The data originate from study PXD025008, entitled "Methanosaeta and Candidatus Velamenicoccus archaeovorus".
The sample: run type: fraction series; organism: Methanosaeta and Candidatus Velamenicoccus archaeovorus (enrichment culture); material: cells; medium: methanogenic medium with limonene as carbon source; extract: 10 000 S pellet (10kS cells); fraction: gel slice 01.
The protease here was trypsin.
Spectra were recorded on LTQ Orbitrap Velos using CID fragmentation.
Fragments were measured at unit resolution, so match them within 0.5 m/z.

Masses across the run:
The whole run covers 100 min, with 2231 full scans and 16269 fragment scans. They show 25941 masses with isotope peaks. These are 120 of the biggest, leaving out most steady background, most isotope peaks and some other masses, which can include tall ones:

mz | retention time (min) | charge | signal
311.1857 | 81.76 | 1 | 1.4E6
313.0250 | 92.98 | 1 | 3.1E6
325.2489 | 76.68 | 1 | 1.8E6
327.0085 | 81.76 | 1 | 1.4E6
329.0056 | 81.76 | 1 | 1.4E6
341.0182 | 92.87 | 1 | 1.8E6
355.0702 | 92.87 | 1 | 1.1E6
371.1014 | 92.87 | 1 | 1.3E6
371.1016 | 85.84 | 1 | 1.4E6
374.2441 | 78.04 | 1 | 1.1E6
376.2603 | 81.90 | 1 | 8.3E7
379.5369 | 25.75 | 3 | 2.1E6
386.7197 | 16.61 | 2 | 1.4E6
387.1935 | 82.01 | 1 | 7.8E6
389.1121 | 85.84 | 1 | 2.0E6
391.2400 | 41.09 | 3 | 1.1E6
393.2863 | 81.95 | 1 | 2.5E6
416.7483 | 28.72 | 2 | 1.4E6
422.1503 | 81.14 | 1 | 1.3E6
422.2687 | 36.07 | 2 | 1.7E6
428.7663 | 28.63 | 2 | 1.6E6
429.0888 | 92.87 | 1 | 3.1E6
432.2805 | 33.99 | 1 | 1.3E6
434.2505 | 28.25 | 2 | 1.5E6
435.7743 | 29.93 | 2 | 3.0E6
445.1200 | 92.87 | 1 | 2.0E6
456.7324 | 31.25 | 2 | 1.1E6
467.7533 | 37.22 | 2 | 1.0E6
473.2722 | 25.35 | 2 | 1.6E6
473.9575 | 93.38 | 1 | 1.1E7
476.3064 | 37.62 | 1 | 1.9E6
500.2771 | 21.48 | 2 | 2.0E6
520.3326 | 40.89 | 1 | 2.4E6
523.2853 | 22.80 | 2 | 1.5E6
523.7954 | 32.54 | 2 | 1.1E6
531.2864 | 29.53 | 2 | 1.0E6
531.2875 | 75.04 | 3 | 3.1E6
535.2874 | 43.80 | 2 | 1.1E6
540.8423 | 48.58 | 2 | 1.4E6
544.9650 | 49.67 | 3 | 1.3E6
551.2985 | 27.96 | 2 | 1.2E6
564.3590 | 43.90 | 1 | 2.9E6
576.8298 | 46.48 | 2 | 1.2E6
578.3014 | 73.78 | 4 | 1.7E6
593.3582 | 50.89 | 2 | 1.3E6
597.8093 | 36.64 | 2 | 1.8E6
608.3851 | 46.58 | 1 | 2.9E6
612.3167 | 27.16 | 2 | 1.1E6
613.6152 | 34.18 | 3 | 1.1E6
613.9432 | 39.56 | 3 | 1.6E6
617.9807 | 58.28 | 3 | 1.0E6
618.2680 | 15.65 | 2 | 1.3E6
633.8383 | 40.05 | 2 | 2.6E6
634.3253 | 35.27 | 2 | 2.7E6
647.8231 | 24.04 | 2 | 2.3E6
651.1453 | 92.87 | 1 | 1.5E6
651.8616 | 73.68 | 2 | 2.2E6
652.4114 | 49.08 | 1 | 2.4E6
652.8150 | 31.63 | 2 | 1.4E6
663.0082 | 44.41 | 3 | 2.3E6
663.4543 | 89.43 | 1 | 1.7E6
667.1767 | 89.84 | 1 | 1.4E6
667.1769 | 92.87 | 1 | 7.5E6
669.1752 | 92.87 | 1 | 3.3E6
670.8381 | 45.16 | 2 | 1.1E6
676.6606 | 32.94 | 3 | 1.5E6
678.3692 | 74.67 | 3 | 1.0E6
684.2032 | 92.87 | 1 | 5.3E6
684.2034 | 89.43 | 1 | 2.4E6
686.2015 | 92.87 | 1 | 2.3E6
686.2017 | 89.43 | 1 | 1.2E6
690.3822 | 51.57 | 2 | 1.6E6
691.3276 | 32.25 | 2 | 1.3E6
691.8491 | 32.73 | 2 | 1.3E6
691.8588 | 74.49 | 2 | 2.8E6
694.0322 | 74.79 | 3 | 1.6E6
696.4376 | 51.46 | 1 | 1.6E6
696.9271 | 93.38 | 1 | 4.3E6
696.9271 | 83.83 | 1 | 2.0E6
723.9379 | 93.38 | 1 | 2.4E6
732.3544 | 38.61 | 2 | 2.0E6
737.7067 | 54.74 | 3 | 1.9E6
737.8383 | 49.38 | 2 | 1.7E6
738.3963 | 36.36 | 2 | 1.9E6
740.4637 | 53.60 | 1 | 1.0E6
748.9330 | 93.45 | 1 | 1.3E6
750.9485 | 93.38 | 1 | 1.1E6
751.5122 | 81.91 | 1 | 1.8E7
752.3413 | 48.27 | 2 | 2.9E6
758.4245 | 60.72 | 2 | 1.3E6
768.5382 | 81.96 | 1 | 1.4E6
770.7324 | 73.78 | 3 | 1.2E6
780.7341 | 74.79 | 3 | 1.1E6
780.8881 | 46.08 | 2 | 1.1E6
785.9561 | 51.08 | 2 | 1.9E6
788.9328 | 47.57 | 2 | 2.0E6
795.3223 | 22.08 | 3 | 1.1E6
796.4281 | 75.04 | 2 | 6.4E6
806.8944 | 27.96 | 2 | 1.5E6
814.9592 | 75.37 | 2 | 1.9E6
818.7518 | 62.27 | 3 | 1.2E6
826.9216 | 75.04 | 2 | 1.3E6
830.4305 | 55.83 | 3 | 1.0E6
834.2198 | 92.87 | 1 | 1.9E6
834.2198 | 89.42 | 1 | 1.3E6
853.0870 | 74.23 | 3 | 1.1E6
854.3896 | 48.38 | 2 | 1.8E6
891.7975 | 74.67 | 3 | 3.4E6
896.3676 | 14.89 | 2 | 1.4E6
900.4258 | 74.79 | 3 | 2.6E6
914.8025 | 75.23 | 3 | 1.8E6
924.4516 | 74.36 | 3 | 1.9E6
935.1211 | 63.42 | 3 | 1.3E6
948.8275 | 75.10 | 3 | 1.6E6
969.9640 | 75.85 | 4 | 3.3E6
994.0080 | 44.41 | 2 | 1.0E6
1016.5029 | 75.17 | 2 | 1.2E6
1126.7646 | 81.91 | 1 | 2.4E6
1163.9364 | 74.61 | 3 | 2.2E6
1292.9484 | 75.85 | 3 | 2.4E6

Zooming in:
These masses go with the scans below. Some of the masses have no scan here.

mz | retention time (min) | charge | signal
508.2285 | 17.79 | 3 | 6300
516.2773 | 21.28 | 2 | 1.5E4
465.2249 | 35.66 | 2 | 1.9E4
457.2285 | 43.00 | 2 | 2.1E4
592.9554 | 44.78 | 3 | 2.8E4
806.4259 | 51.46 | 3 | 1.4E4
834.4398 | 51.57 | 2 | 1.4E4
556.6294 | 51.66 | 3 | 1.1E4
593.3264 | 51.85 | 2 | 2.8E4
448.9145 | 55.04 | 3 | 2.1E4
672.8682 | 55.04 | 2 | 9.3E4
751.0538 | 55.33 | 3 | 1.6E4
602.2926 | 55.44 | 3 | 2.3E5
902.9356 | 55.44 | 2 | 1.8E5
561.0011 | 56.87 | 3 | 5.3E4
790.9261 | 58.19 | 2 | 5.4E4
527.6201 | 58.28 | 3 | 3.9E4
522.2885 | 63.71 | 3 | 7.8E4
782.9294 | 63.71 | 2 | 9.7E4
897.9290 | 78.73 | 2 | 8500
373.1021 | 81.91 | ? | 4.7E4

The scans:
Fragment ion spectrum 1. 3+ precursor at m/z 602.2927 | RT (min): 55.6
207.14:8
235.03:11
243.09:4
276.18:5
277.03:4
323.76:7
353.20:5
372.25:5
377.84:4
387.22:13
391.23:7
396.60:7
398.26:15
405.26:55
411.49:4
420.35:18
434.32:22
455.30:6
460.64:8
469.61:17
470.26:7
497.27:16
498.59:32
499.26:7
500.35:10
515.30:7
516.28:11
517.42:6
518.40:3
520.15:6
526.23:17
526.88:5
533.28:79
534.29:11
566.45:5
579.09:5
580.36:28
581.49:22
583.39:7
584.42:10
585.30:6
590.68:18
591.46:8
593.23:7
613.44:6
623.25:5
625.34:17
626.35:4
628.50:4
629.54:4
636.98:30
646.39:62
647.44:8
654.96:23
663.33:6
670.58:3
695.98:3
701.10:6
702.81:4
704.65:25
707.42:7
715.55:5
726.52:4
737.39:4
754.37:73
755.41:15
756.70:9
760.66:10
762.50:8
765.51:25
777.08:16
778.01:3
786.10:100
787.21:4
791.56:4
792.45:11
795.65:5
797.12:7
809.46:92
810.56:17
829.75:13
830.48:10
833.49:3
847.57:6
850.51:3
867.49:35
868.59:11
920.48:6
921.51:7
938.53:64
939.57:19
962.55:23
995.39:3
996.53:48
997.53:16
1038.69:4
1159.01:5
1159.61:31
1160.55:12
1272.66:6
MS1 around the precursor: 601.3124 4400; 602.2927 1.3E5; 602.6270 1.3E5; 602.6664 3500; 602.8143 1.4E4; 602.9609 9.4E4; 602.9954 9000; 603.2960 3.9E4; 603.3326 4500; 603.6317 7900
Interpretation: AYYVQEIEYIQEEK
Probability: 99%
Annotated peaks: a2+ 207.14, b2+ 235.03, y2+ 276.18, y5++ 323.76, y3-H2O+ 387.22, b3+ 398.26, y3+ 405.26, b7++ 434.32, y7++ 469.61, b4+ 497.27, b8++ 498.59, y4-H2O+ 515.30, y4-NH3+ 516.28, y8++ 526.23, y4+ 533.28, y4+ iso1 534.29, b9++ 580.36, y9++ 590.68, b5+ 625.34, b5+ iso1 626.35, b10++ 636.98, y5+ 646.39, y5+ iso1 647.44, y10++ 654.96, y11++ 704.65, b6-NH3+ 737.39, b6+ 754.37, b6+ iso1 755.41, b12++ 765.51, y12-H2O++ 777.08, y12++ 786.10, y6-NH3+ 792.45, y6+ 809.46, y6+ iso1 810.56, b7+ or y13++ 867.49, y7-H2O+ 920.48, y7-NH3+ 921.51, y7+ 938.53, y7+ iso1 939.57, b8+ 996.53, b8+ iso1 997.53, b9+ 1159.61, b9+ iso1 1160.55, b10+ 1272.66

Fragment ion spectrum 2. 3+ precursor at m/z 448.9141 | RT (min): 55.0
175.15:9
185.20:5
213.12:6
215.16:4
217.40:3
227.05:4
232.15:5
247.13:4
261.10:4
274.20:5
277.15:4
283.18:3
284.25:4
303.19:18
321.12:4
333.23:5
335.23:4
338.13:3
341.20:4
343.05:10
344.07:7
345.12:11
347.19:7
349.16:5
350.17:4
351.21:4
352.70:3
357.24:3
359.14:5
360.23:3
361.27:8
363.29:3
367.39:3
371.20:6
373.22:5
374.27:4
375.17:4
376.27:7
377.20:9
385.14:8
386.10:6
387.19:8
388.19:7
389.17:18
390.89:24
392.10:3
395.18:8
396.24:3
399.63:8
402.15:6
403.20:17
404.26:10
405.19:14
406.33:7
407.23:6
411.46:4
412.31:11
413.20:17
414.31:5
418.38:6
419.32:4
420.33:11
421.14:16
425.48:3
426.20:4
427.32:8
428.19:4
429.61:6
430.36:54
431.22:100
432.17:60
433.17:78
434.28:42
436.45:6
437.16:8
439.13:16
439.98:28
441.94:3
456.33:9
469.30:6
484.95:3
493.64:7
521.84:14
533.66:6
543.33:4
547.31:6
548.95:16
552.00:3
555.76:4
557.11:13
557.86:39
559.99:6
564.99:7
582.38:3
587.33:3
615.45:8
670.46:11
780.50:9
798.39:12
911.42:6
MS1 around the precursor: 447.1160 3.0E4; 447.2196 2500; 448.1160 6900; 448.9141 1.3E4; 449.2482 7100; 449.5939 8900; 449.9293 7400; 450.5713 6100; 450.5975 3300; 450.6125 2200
Interpretation: LVQGALDTLMAGR
Probability: 99%
Annotated peaks: y1+ 175.15, a2+ 185.20, b2+ 213.12, y2+ 232.15, y3+ 303.19, b3+ 341.20, b8-H2O++ 390.89, b8++ 399.63, y8++ 439.13, b9++ 456.33, b5+ 469.30, b10++ 521.84, y5+ 547.31, b6+ 582.38, b8-H2O+ 780.50, b8+ 798.39

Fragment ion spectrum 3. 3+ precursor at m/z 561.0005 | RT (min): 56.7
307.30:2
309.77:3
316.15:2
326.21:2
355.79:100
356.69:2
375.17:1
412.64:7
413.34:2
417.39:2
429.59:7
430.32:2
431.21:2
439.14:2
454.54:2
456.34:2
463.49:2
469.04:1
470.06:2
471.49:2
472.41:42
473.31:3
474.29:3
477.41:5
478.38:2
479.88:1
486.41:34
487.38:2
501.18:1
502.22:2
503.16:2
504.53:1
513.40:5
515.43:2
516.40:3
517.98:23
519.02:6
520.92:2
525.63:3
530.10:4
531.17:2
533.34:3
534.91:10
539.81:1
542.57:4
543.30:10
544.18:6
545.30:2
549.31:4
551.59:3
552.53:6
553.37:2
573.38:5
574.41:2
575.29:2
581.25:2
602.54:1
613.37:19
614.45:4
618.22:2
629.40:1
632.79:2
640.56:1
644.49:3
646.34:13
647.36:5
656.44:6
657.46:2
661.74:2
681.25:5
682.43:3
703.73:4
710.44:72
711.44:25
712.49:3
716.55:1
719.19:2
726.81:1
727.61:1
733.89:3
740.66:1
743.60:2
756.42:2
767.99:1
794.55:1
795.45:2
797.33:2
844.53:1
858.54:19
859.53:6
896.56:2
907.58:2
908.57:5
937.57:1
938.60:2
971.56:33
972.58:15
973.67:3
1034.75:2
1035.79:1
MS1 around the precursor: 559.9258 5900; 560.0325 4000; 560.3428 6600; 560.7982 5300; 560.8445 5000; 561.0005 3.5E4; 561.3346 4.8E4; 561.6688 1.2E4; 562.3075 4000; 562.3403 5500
Interpretation: SKTLIISDIPPVLER
Probability: 99%
Annotated peaks: y6++ 355.79, b4+ 430.32, b9++ 486.41, y9++ 513.40, y4+ 516.40, b10++ 534.91, b5+ 543.30, y5+ 613.37, y5+ iso1 614.45, b6+ 656.44, b6+ iso1 657.46, y6+ 710.44, y6+ iso1 711.44, b8+ 858.54, b8+ iso1 859.53, b9+ 971.56, b9+ iso1 972.58

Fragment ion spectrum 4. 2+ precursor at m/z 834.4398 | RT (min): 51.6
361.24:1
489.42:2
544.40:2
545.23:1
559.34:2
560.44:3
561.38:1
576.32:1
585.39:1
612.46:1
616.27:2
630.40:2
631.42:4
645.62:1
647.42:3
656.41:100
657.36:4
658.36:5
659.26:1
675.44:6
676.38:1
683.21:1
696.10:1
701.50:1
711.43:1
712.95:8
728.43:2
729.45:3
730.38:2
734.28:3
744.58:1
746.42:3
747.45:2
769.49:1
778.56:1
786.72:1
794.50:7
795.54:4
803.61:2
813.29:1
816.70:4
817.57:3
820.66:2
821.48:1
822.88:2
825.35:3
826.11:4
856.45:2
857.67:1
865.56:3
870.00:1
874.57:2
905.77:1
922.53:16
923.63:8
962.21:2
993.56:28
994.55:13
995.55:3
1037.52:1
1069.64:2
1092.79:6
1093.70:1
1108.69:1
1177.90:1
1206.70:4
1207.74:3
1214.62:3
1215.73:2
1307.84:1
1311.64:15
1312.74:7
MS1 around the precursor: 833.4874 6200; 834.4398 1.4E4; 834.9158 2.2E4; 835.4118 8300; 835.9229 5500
Interpretation: LSGGFNVAGAYAAQTLK
Probability: 99%
Annotated peaks: y5+ 560.44, y5+ iso1 561.38, y6+ 631.42, a7+ 647.42, b7-NH3+ 658.36, b7-NH3+ iso1 659.26, b7+ 675.44, b7+ iso1 676.38, b8-H2O+ 728.43, b8-NH3+ 729.45, b8-NH3+ iso1 730.38, b8+ 746.42, y7+ 794.50, y7+ iso1 795.54, y8+ 865.56, b10+ 874.57, y9+ 922.53, y9+ iso1 923.63, y10+ 993.56, y10+ iso1 994.55, y11+ 1092.79, y11+ iso1 1093.70, y12+ 1206.70, y12+ iso1 1207.74

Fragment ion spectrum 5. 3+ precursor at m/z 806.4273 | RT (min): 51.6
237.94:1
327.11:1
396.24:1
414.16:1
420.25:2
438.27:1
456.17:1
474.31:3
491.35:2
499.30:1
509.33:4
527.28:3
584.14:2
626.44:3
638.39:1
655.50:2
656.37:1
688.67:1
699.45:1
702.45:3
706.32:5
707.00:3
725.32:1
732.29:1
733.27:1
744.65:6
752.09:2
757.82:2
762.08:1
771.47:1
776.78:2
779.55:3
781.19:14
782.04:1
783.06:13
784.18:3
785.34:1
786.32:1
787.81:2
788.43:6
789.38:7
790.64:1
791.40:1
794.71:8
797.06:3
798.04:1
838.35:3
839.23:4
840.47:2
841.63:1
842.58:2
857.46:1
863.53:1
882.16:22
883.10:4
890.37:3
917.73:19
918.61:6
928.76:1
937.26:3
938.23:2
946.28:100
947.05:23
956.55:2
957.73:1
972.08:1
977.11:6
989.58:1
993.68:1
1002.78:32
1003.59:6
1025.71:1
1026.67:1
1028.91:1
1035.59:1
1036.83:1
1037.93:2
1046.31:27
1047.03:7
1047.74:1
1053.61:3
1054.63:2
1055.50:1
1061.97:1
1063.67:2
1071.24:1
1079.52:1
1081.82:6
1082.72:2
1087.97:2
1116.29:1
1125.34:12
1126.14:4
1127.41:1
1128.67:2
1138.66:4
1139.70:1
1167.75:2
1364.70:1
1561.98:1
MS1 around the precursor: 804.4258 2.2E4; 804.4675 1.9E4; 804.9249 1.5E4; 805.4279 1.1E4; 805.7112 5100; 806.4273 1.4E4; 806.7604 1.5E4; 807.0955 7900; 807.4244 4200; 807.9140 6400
Interpretation: APSASIGASDPALILYTSGSTGRPK
Probability: 99%
Annotated peaks: b6-H2O+ 509.33, b6+ 527.28, b14++ 626.44, b8+ 655.50, b8+ iso1 656.37, y7+ 702.45, y15++ 781.19, y24+++ 783.06, y8+ 789.38, y16++ 838.35, y17++ 882.16, y9+ 890.37, y18++ 917.73, y19++ 946.28, y20++ 1002.78, y21++ 1046.31, y10+ 1053.61, y10+ iso1 1054.63, y22++ 1081.82, y23++ 1125.34, b13+ 1138.66, b13+ iso1 1139.70

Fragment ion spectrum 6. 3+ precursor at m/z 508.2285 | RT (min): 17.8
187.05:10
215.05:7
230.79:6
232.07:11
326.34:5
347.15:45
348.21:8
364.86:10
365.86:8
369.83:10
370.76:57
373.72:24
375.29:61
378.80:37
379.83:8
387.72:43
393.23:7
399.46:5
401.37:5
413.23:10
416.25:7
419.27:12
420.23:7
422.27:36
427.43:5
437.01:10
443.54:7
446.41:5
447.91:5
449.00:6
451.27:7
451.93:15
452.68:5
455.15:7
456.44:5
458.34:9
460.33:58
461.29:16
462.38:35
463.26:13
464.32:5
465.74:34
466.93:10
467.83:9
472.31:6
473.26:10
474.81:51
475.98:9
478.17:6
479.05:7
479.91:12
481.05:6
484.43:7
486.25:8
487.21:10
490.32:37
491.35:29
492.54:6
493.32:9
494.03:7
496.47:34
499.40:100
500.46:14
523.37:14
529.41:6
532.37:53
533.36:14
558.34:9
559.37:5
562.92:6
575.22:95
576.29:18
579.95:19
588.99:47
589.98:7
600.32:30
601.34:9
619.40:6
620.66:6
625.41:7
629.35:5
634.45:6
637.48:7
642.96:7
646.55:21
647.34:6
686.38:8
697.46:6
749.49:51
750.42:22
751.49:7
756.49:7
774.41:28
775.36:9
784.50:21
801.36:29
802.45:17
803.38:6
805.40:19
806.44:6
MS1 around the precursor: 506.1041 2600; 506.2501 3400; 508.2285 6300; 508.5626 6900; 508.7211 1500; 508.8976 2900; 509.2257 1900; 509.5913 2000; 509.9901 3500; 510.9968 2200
Interpretation: unidentified

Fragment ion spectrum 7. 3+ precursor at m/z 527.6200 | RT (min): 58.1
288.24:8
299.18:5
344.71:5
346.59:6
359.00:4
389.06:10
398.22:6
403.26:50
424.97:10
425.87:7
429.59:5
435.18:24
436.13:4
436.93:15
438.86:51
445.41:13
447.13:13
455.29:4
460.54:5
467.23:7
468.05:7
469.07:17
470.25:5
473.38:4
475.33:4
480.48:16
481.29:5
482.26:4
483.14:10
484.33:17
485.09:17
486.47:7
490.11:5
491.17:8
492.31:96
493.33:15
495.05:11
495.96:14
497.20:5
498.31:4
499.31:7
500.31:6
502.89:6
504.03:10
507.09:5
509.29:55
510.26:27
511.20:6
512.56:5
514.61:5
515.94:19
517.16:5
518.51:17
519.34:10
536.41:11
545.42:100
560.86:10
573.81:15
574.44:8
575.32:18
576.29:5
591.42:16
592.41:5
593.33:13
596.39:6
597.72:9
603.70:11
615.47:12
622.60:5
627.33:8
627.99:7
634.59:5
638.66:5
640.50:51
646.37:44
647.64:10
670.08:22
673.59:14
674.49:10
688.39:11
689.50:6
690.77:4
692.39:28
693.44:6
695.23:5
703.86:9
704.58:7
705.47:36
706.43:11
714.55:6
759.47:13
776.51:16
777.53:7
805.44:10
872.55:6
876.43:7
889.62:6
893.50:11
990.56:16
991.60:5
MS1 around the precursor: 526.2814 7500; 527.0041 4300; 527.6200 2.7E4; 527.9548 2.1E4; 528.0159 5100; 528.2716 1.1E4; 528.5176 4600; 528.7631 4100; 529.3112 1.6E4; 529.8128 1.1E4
Interpretation: AM(+15.99)SSTVVLANVGFLR
Probability: 99%
Annotated peaks: y7++ 389.06, b8++ 403.26, y3+ 435.18, y3+ iso1 436.13, b9++ 438.86, y8++ 445.41, y4-NH3+ 475.33, y4+ 492.31, y4+ iso1 493.33, y9++ 495.05, b10++ 495.96, b11++ 545.42, b12++ 573.81, b6-H2O+ 575.32, b6-H2O+ iso1 576.29, y5+ 591.42, y5+ iso1 592.41, b6+ 593.33, b13++ 647.64, y6-NH3+ 688.39, y6-NH3+ iso1 689.50, b7+ 692.39, b7+ iso1 693.44, b14++ 703.86, y6+ 705.47, y6+ iso1 706.43, y7-NH3+ 759.47, y7+ 776.51, y7+ iso1 777.53, b8+ 805.44, b9+ 876.43, y8+ 889.62, b10+ 990.56, b10+ iso1 991.60

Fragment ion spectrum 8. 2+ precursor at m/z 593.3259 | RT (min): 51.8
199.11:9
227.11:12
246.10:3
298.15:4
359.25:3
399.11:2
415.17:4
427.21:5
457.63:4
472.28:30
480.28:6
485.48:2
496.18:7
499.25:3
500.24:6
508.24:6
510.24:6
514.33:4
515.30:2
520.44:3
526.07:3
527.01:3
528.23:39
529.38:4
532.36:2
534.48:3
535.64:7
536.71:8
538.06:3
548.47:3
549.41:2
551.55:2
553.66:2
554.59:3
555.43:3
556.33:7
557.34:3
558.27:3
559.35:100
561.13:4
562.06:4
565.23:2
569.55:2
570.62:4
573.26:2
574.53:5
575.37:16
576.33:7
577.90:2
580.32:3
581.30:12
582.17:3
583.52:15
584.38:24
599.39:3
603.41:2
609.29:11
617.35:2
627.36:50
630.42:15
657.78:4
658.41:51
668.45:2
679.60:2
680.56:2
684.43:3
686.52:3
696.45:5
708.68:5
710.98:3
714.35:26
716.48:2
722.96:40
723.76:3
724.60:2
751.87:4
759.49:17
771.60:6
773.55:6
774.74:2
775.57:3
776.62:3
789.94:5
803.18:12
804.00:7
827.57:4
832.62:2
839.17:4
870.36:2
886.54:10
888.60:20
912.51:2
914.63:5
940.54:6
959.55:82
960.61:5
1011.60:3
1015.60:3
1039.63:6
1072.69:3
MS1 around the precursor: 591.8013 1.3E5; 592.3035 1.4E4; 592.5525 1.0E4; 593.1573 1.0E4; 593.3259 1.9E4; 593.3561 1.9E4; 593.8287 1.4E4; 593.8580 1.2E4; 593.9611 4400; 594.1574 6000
Interpretation: GLEDLVSPTVR
Probability: 98%
Annotated peaks: b4+ 415.17, y4+ 472.28, b5-H2O+ 510.24, b5+ 528.23, b5+ iso1 529.38, y5+ 559.35, p-H2O++ 584.38, b6-H2O+ 609.29, b6+ 627.36, y6+ 658.41, b7-H2O+ 696.45, b7+ 714.35, y8+ 886.54, b9+ 912.51, b10+ 1011.60, y9+ 1015.60

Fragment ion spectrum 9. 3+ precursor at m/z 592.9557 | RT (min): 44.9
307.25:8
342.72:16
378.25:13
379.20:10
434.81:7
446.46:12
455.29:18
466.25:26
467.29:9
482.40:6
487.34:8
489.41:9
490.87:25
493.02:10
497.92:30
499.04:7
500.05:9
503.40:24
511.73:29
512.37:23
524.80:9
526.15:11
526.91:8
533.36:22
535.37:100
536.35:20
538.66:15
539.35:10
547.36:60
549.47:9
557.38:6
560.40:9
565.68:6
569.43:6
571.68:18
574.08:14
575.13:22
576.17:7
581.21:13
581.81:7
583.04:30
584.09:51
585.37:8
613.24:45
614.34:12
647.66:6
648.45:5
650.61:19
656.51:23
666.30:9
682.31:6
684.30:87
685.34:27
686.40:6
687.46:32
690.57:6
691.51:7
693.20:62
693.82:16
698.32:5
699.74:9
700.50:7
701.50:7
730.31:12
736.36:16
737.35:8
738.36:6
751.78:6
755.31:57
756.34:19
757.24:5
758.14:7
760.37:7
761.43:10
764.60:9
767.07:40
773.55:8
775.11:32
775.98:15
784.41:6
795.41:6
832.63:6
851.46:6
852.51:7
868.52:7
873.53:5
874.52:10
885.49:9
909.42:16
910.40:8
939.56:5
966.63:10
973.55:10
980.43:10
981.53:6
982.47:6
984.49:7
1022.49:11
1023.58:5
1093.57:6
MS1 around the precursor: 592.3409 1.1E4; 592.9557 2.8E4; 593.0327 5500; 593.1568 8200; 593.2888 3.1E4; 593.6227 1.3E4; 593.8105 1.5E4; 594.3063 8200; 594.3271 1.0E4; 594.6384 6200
Interpretation: LMGEHNINIAAM(+15.99)SFGR
Probability: 99%
Annotated peaks: y6++ 342.72, y7++ 378.25, y8++ 434.81, b8++ 455.29, y4+ 466.25, y4+ iso1 467.29, b9++ or y14+++ 511.73, b10++ 547.36, b11++ 583.04, y5+ 613.24, y5+ iso1 614.34, b12++ 656.51, y6-H2O+ 666.30, b6+ 682.31, y6+ 684.30, y6+ iso1 685.34, b13++ 699.74, y7+ 755.31, y7+ iso1 756.34, y14++ 767.07, b14++ 773.55, b7+ 795.41, y8+ 868.52, b8+ 909.42, b8+ iso1 910.40, y9+ 982.47, b9+ 1022.49, b9+ iso1 1023.58, b10+ 1093.57

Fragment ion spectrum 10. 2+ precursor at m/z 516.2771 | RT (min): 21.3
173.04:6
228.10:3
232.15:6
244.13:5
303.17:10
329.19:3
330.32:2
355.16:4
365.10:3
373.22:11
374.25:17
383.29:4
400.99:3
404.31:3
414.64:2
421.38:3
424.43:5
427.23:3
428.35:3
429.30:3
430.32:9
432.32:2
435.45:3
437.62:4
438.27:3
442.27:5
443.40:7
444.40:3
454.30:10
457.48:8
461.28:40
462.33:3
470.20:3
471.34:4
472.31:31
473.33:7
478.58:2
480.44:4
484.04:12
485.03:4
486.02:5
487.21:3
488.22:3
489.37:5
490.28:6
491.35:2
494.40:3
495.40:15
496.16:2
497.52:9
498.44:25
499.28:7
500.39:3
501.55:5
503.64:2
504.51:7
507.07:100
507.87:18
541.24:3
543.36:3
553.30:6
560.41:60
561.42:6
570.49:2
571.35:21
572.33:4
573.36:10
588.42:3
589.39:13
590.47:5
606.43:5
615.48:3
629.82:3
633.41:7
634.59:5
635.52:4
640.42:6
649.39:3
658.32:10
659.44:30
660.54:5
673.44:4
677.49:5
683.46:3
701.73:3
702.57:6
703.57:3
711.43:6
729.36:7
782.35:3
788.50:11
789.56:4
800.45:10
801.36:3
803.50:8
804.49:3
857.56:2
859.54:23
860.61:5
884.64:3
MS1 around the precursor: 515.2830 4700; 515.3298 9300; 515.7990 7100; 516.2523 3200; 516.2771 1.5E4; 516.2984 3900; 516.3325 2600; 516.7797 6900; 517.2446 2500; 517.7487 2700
Interpretation: TAAEVVSAAGR
Probability: 99%
Annotated peaks: b2+ 173.04, y2+ 232.15, b3+ 244.13, y3+ 303.17, b4-H2O+ 355.16, b4+ 373.22, y4+ 374.25, y9++ 430.32, b5-H2O+ 454.30, y5+ 461.28, y5+ iso1 462.33, b5+ 472.31, b5+ iso1 473.33, p-H2O++ 507.07, b6-H2O+ 553.30, y6+ 560.41, y6+ iso1 561.42, b6+ 571.35, b6+ iso1 572.33, b7-H2O+ 640.42, b7+ 658.32, y7+ 659.44, y7+ iso1 660.54, b8-H2O+ 711.43, b8+ 729.36, y8+ 788.50, y8+ iso1 789.56, b9+ 800.45, b9+ iso1 801.36, b10+ 857.56, y9+ 859.54, y9+ iso1 860.61

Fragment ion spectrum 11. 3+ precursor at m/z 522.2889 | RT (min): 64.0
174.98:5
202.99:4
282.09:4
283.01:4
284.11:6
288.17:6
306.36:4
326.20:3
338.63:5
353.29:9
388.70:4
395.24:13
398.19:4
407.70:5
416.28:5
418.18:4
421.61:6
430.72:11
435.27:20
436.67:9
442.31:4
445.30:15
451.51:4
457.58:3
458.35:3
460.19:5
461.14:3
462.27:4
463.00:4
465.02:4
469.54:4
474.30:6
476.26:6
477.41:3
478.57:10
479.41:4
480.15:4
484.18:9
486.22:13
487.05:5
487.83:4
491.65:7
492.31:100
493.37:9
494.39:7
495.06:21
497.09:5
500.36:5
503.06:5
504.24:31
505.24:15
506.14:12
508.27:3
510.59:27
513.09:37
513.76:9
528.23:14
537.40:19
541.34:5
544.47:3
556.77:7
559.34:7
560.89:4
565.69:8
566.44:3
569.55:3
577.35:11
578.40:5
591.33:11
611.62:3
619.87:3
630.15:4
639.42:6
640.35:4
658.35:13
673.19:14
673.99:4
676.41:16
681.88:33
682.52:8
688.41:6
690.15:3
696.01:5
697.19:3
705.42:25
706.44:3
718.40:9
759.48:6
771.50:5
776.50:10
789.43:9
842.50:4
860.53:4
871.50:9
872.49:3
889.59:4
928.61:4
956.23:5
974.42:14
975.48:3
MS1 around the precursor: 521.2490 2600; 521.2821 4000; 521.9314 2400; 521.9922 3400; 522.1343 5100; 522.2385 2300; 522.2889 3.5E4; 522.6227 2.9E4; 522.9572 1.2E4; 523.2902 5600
Relative to scan 7, the neutral mass is about 15.99 Da lighter. The peaks in common include scan 7's y4+, y5+, y6+, y7+, y7++, y8+, y8++ and y9++. Moved by the same mass, divided by the ion's charge: that scan's b6+ to 577.35, b7+ to 676.41, b8+ to 789.43, b8++ to 395.24, b9+ to 860.53.
Interpretation: AMSSTVVLANVGFLR
Probability: 99%
Annotated peaks: y2+ 288.17, y6++ 353.29, y7++ 388.70, b8++ 395.24, b9++ 430.72, y3+ 435.27, y8++ 445.30, b5-H2O+ 460.19, y4+ 492.31, y4+ iso1 493.37, y9++ 495.06, b11++ 537.40, b6+ 577.35, b6+ iso1 578.40, y5+ 591.33, b7-H2O+ 658.35, b7+ 676.41, y13++ 681.88, y6-NH3+ 688.41, y6+ 705.42, y6+ iso1 706.44, y7+ 776.50, b8+ 789.43, b9+ 860.53, y8+ 889.59, b10+ 974.42, b10+ iso1 975.48

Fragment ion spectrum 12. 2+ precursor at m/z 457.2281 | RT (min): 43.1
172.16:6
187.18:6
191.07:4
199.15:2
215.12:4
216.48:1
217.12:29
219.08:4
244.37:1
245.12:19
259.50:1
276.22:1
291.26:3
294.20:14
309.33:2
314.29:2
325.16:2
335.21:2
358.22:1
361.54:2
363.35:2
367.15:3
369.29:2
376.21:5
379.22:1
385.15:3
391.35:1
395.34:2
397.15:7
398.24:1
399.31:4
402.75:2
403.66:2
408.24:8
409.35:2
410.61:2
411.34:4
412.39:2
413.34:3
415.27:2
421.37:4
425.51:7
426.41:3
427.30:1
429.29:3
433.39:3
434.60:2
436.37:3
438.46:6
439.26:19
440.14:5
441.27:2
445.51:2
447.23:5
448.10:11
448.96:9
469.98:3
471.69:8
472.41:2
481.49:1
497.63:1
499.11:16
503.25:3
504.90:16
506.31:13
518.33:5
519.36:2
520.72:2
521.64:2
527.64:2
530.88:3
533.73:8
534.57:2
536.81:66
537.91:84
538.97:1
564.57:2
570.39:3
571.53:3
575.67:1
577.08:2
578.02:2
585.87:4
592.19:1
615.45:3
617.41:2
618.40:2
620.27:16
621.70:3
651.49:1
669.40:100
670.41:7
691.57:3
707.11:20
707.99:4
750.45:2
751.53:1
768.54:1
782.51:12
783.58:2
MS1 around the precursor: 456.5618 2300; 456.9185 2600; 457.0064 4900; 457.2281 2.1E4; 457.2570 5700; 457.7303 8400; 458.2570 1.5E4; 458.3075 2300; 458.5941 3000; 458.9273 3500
Interpretation: MIYPDFK
Probability: 95%
Annotated peaks: a2+ 217.12, b2+ 245.12, y2+ 294.20, b3+ 408.24, b3+ iso1 409.35, p-H2O++ 448.10, y4+ 506.31, b5+ 620.27, y5+ 669.40, y5+ iso1 670.41, y6+ 782.51, y6+ iso1 783.58

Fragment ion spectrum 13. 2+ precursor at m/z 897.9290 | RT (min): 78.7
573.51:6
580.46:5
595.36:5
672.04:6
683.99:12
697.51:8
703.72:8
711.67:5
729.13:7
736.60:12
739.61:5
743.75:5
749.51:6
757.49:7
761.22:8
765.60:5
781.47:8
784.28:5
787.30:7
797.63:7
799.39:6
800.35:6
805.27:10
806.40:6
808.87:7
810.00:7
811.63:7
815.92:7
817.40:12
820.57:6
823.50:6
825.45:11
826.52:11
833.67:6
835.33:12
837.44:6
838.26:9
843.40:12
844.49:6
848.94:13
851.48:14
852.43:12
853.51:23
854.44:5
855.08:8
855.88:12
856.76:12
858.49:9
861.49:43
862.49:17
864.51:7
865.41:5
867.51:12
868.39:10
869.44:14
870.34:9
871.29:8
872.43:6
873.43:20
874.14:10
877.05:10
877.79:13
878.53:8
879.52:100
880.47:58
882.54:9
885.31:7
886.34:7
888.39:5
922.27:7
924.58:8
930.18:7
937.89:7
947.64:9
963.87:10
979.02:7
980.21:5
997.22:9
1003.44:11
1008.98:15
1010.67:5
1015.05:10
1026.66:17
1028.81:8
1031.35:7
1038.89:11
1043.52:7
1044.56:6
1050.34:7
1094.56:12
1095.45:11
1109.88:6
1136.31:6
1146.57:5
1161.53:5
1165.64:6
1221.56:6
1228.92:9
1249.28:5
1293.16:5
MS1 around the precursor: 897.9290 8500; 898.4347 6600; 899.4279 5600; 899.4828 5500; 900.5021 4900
Interpretation: unassigned

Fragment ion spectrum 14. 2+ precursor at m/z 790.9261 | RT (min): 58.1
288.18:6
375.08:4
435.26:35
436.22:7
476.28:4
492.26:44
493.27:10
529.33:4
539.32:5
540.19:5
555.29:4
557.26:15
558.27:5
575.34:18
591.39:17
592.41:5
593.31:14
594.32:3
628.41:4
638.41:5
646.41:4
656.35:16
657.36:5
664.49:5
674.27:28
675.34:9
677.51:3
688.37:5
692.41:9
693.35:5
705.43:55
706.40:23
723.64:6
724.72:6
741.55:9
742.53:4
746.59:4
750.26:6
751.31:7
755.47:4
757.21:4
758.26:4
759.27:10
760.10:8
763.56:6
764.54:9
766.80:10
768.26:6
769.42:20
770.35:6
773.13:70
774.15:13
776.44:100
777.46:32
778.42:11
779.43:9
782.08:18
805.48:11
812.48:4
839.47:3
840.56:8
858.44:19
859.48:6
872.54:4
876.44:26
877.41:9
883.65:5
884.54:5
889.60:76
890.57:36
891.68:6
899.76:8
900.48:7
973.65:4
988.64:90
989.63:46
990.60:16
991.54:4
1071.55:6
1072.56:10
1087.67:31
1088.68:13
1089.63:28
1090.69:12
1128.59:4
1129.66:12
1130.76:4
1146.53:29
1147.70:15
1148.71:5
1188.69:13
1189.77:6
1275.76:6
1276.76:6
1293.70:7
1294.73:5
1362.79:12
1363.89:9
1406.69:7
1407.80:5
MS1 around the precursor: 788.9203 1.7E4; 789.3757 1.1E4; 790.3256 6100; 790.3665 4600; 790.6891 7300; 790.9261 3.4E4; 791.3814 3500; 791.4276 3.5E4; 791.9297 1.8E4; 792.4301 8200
The same neutral mass as scan 7, in a different charge state and at about the same time. Recurring here: scan 7's b8+, b9+, y3+, y4+, y5+, y6+, y7+ and y8+.
Interpretation: AM(+15.99)SSTVVLANVGFLR
Probability: 99%
Annotated peaks: b4-H2O+ 375.08, y3+ 435.26, y3+ iso1 436.22, b5-H2O+ 476.28, y4+ 492.26, y4+ iso1 493.27, b6-H2O+ 575.34, y5+ 591.39, y5+ iso1 592.41, b6+ 593.31, b6+ iso1 594.32, y12++ 638.41, b7-H2O+ 674.27, b7-H2O+ iso1 675.34, y6-NH3+ 688.37, b7+ 692.41, b7+ iso1 693.35, y6+ 705.43, y6+ iso1 706.40, y14++ 755.47, y7+ 776.44, y7+ iso1 777.46, p-H2O++ 782.08, b8+ 805.48, b9-H2O+ 858.44, b9-H2O+ iso1 859.48, y8-NH3+ 872.54, b9+ 876.44, b9+ iso1 877.41, y8+ 889.60, y8+ iso1 890.57, y9+ 988.64, y9+ iso1 989.63, b11-H2O+ 1071.55, b11-NH3+ 1072.56, y10+ 1087.67, y10+ iso1 1088.68, b11+ 1089.63, b11+ iso1 1090.69, b12-H2O+ 1128.59, b12-NH3+ 1129.66, b12-NH3+ iso1 1130.76, b12+ 1146.53, b12+ iso1 1147.70, y11+ 1188.69, y11+ iso1 1189.77, y12+ 1275.76, b13+ 1293.70, b13+ iso1 1294.73, y13+ 1362.79, y13+ iso1 1363.89, b14+ 1406.69, b14+ iso1 1407.80

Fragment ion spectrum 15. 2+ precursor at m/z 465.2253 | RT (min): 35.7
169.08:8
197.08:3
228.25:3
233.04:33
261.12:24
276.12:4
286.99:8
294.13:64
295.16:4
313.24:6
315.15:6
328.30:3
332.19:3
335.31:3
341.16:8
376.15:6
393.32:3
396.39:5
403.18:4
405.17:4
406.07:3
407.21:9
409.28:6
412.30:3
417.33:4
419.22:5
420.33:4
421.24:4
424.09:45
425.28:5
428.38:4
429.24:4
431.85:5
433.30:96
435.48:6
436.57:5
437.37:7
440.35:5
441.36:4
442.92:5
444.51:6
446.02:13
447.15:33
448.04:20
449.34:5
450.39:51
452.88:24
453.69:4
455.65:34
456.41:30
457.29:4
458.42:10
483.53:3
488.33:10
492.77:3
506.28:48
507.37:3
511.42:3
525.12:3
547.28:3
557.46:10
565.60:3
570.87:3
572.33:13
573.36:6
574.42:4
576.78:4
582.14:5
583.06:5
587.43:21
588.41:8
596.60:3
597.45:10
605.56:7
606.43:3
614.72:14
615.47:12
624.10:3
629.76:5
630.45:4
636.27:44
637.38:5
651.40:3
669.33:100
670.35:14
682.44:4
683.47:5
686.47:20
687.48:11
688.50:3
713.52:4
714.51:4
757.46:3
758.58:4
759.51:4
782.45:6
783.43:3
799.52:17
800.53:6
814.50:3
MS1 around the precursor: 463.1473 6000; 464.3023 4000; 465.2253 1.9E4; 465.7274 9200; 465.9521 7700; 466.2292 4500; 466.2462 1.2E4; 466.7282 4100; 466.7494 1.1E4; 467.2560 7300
Relative to scan 12, the neutral mass is about 15.99 Da heavier. The peaks in common include that scan's y2+, y4+, y5+ and y6+. Moved by the same mass: that scan's b2+ to 261.12, b3+ to 424.09, b5+ to 636.27.
Interpretation: M(+15.99)IYPDFK
Probability: 99%
Annotated peaks: a2+ 233.04, b2+ 261.12, y2-H2O+ 276.12, y2+ 294.13, b3-NH3+ 407.21, y3+ 409.28, b3+ 424.09, b3+ iso1 425.28, y4-H2O+ 488.33, y4+ 506.28, y4+ iso1 507.37, b5+ 636.27, b5+ iso1 637.38, y5+ 669.33, y5+ iso1 670.35, y6+ 782.45

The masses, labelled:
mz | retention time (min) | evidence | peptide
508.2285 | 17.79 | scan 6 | unlabelled
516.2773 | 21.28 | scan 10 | TAAEVVSAAGR
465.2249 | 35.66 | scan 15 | M(+15.99)IYPDFK
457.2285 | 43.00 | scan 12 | MIYPDFK
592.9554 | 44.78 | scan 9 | LMGEHNINIAAM(+15.99)SFGR
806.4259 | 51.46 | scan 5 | APSASIGASDPALILYTSGSTGRPK
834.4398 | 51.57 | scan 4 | LSGGFNVAGAYAAQTLK
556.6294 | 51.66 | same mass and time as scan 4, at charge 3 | LSGGFNVAGAYAAQTLK
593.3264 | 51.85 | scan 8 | GLEDLVSPTVR
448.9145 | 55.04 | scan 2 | LVQGALDTLMAGR
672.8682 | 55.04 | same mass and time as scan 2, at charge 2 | LVQGALDTLMAGR
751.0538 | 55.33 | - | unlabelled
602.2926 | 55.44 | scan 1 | AYYVQEIEYIQEEK
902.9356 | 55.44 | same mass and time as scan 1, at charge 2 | AYYVQEIEYIQEEK
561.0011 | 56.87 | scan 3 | SKTLIISDIPPVLER
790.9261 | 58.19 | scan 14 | AM(+15.99)SSTVVLANVGFLR
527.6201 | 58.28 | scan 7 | AM(+15.99)SSTVVLANVGFLR
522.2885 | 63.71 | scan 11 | AMSSTVVLANVGFLR
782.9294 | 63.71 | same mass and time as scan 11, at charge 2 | AMSSTVVLANVGFLR
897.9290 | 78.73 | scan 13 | unlabelled
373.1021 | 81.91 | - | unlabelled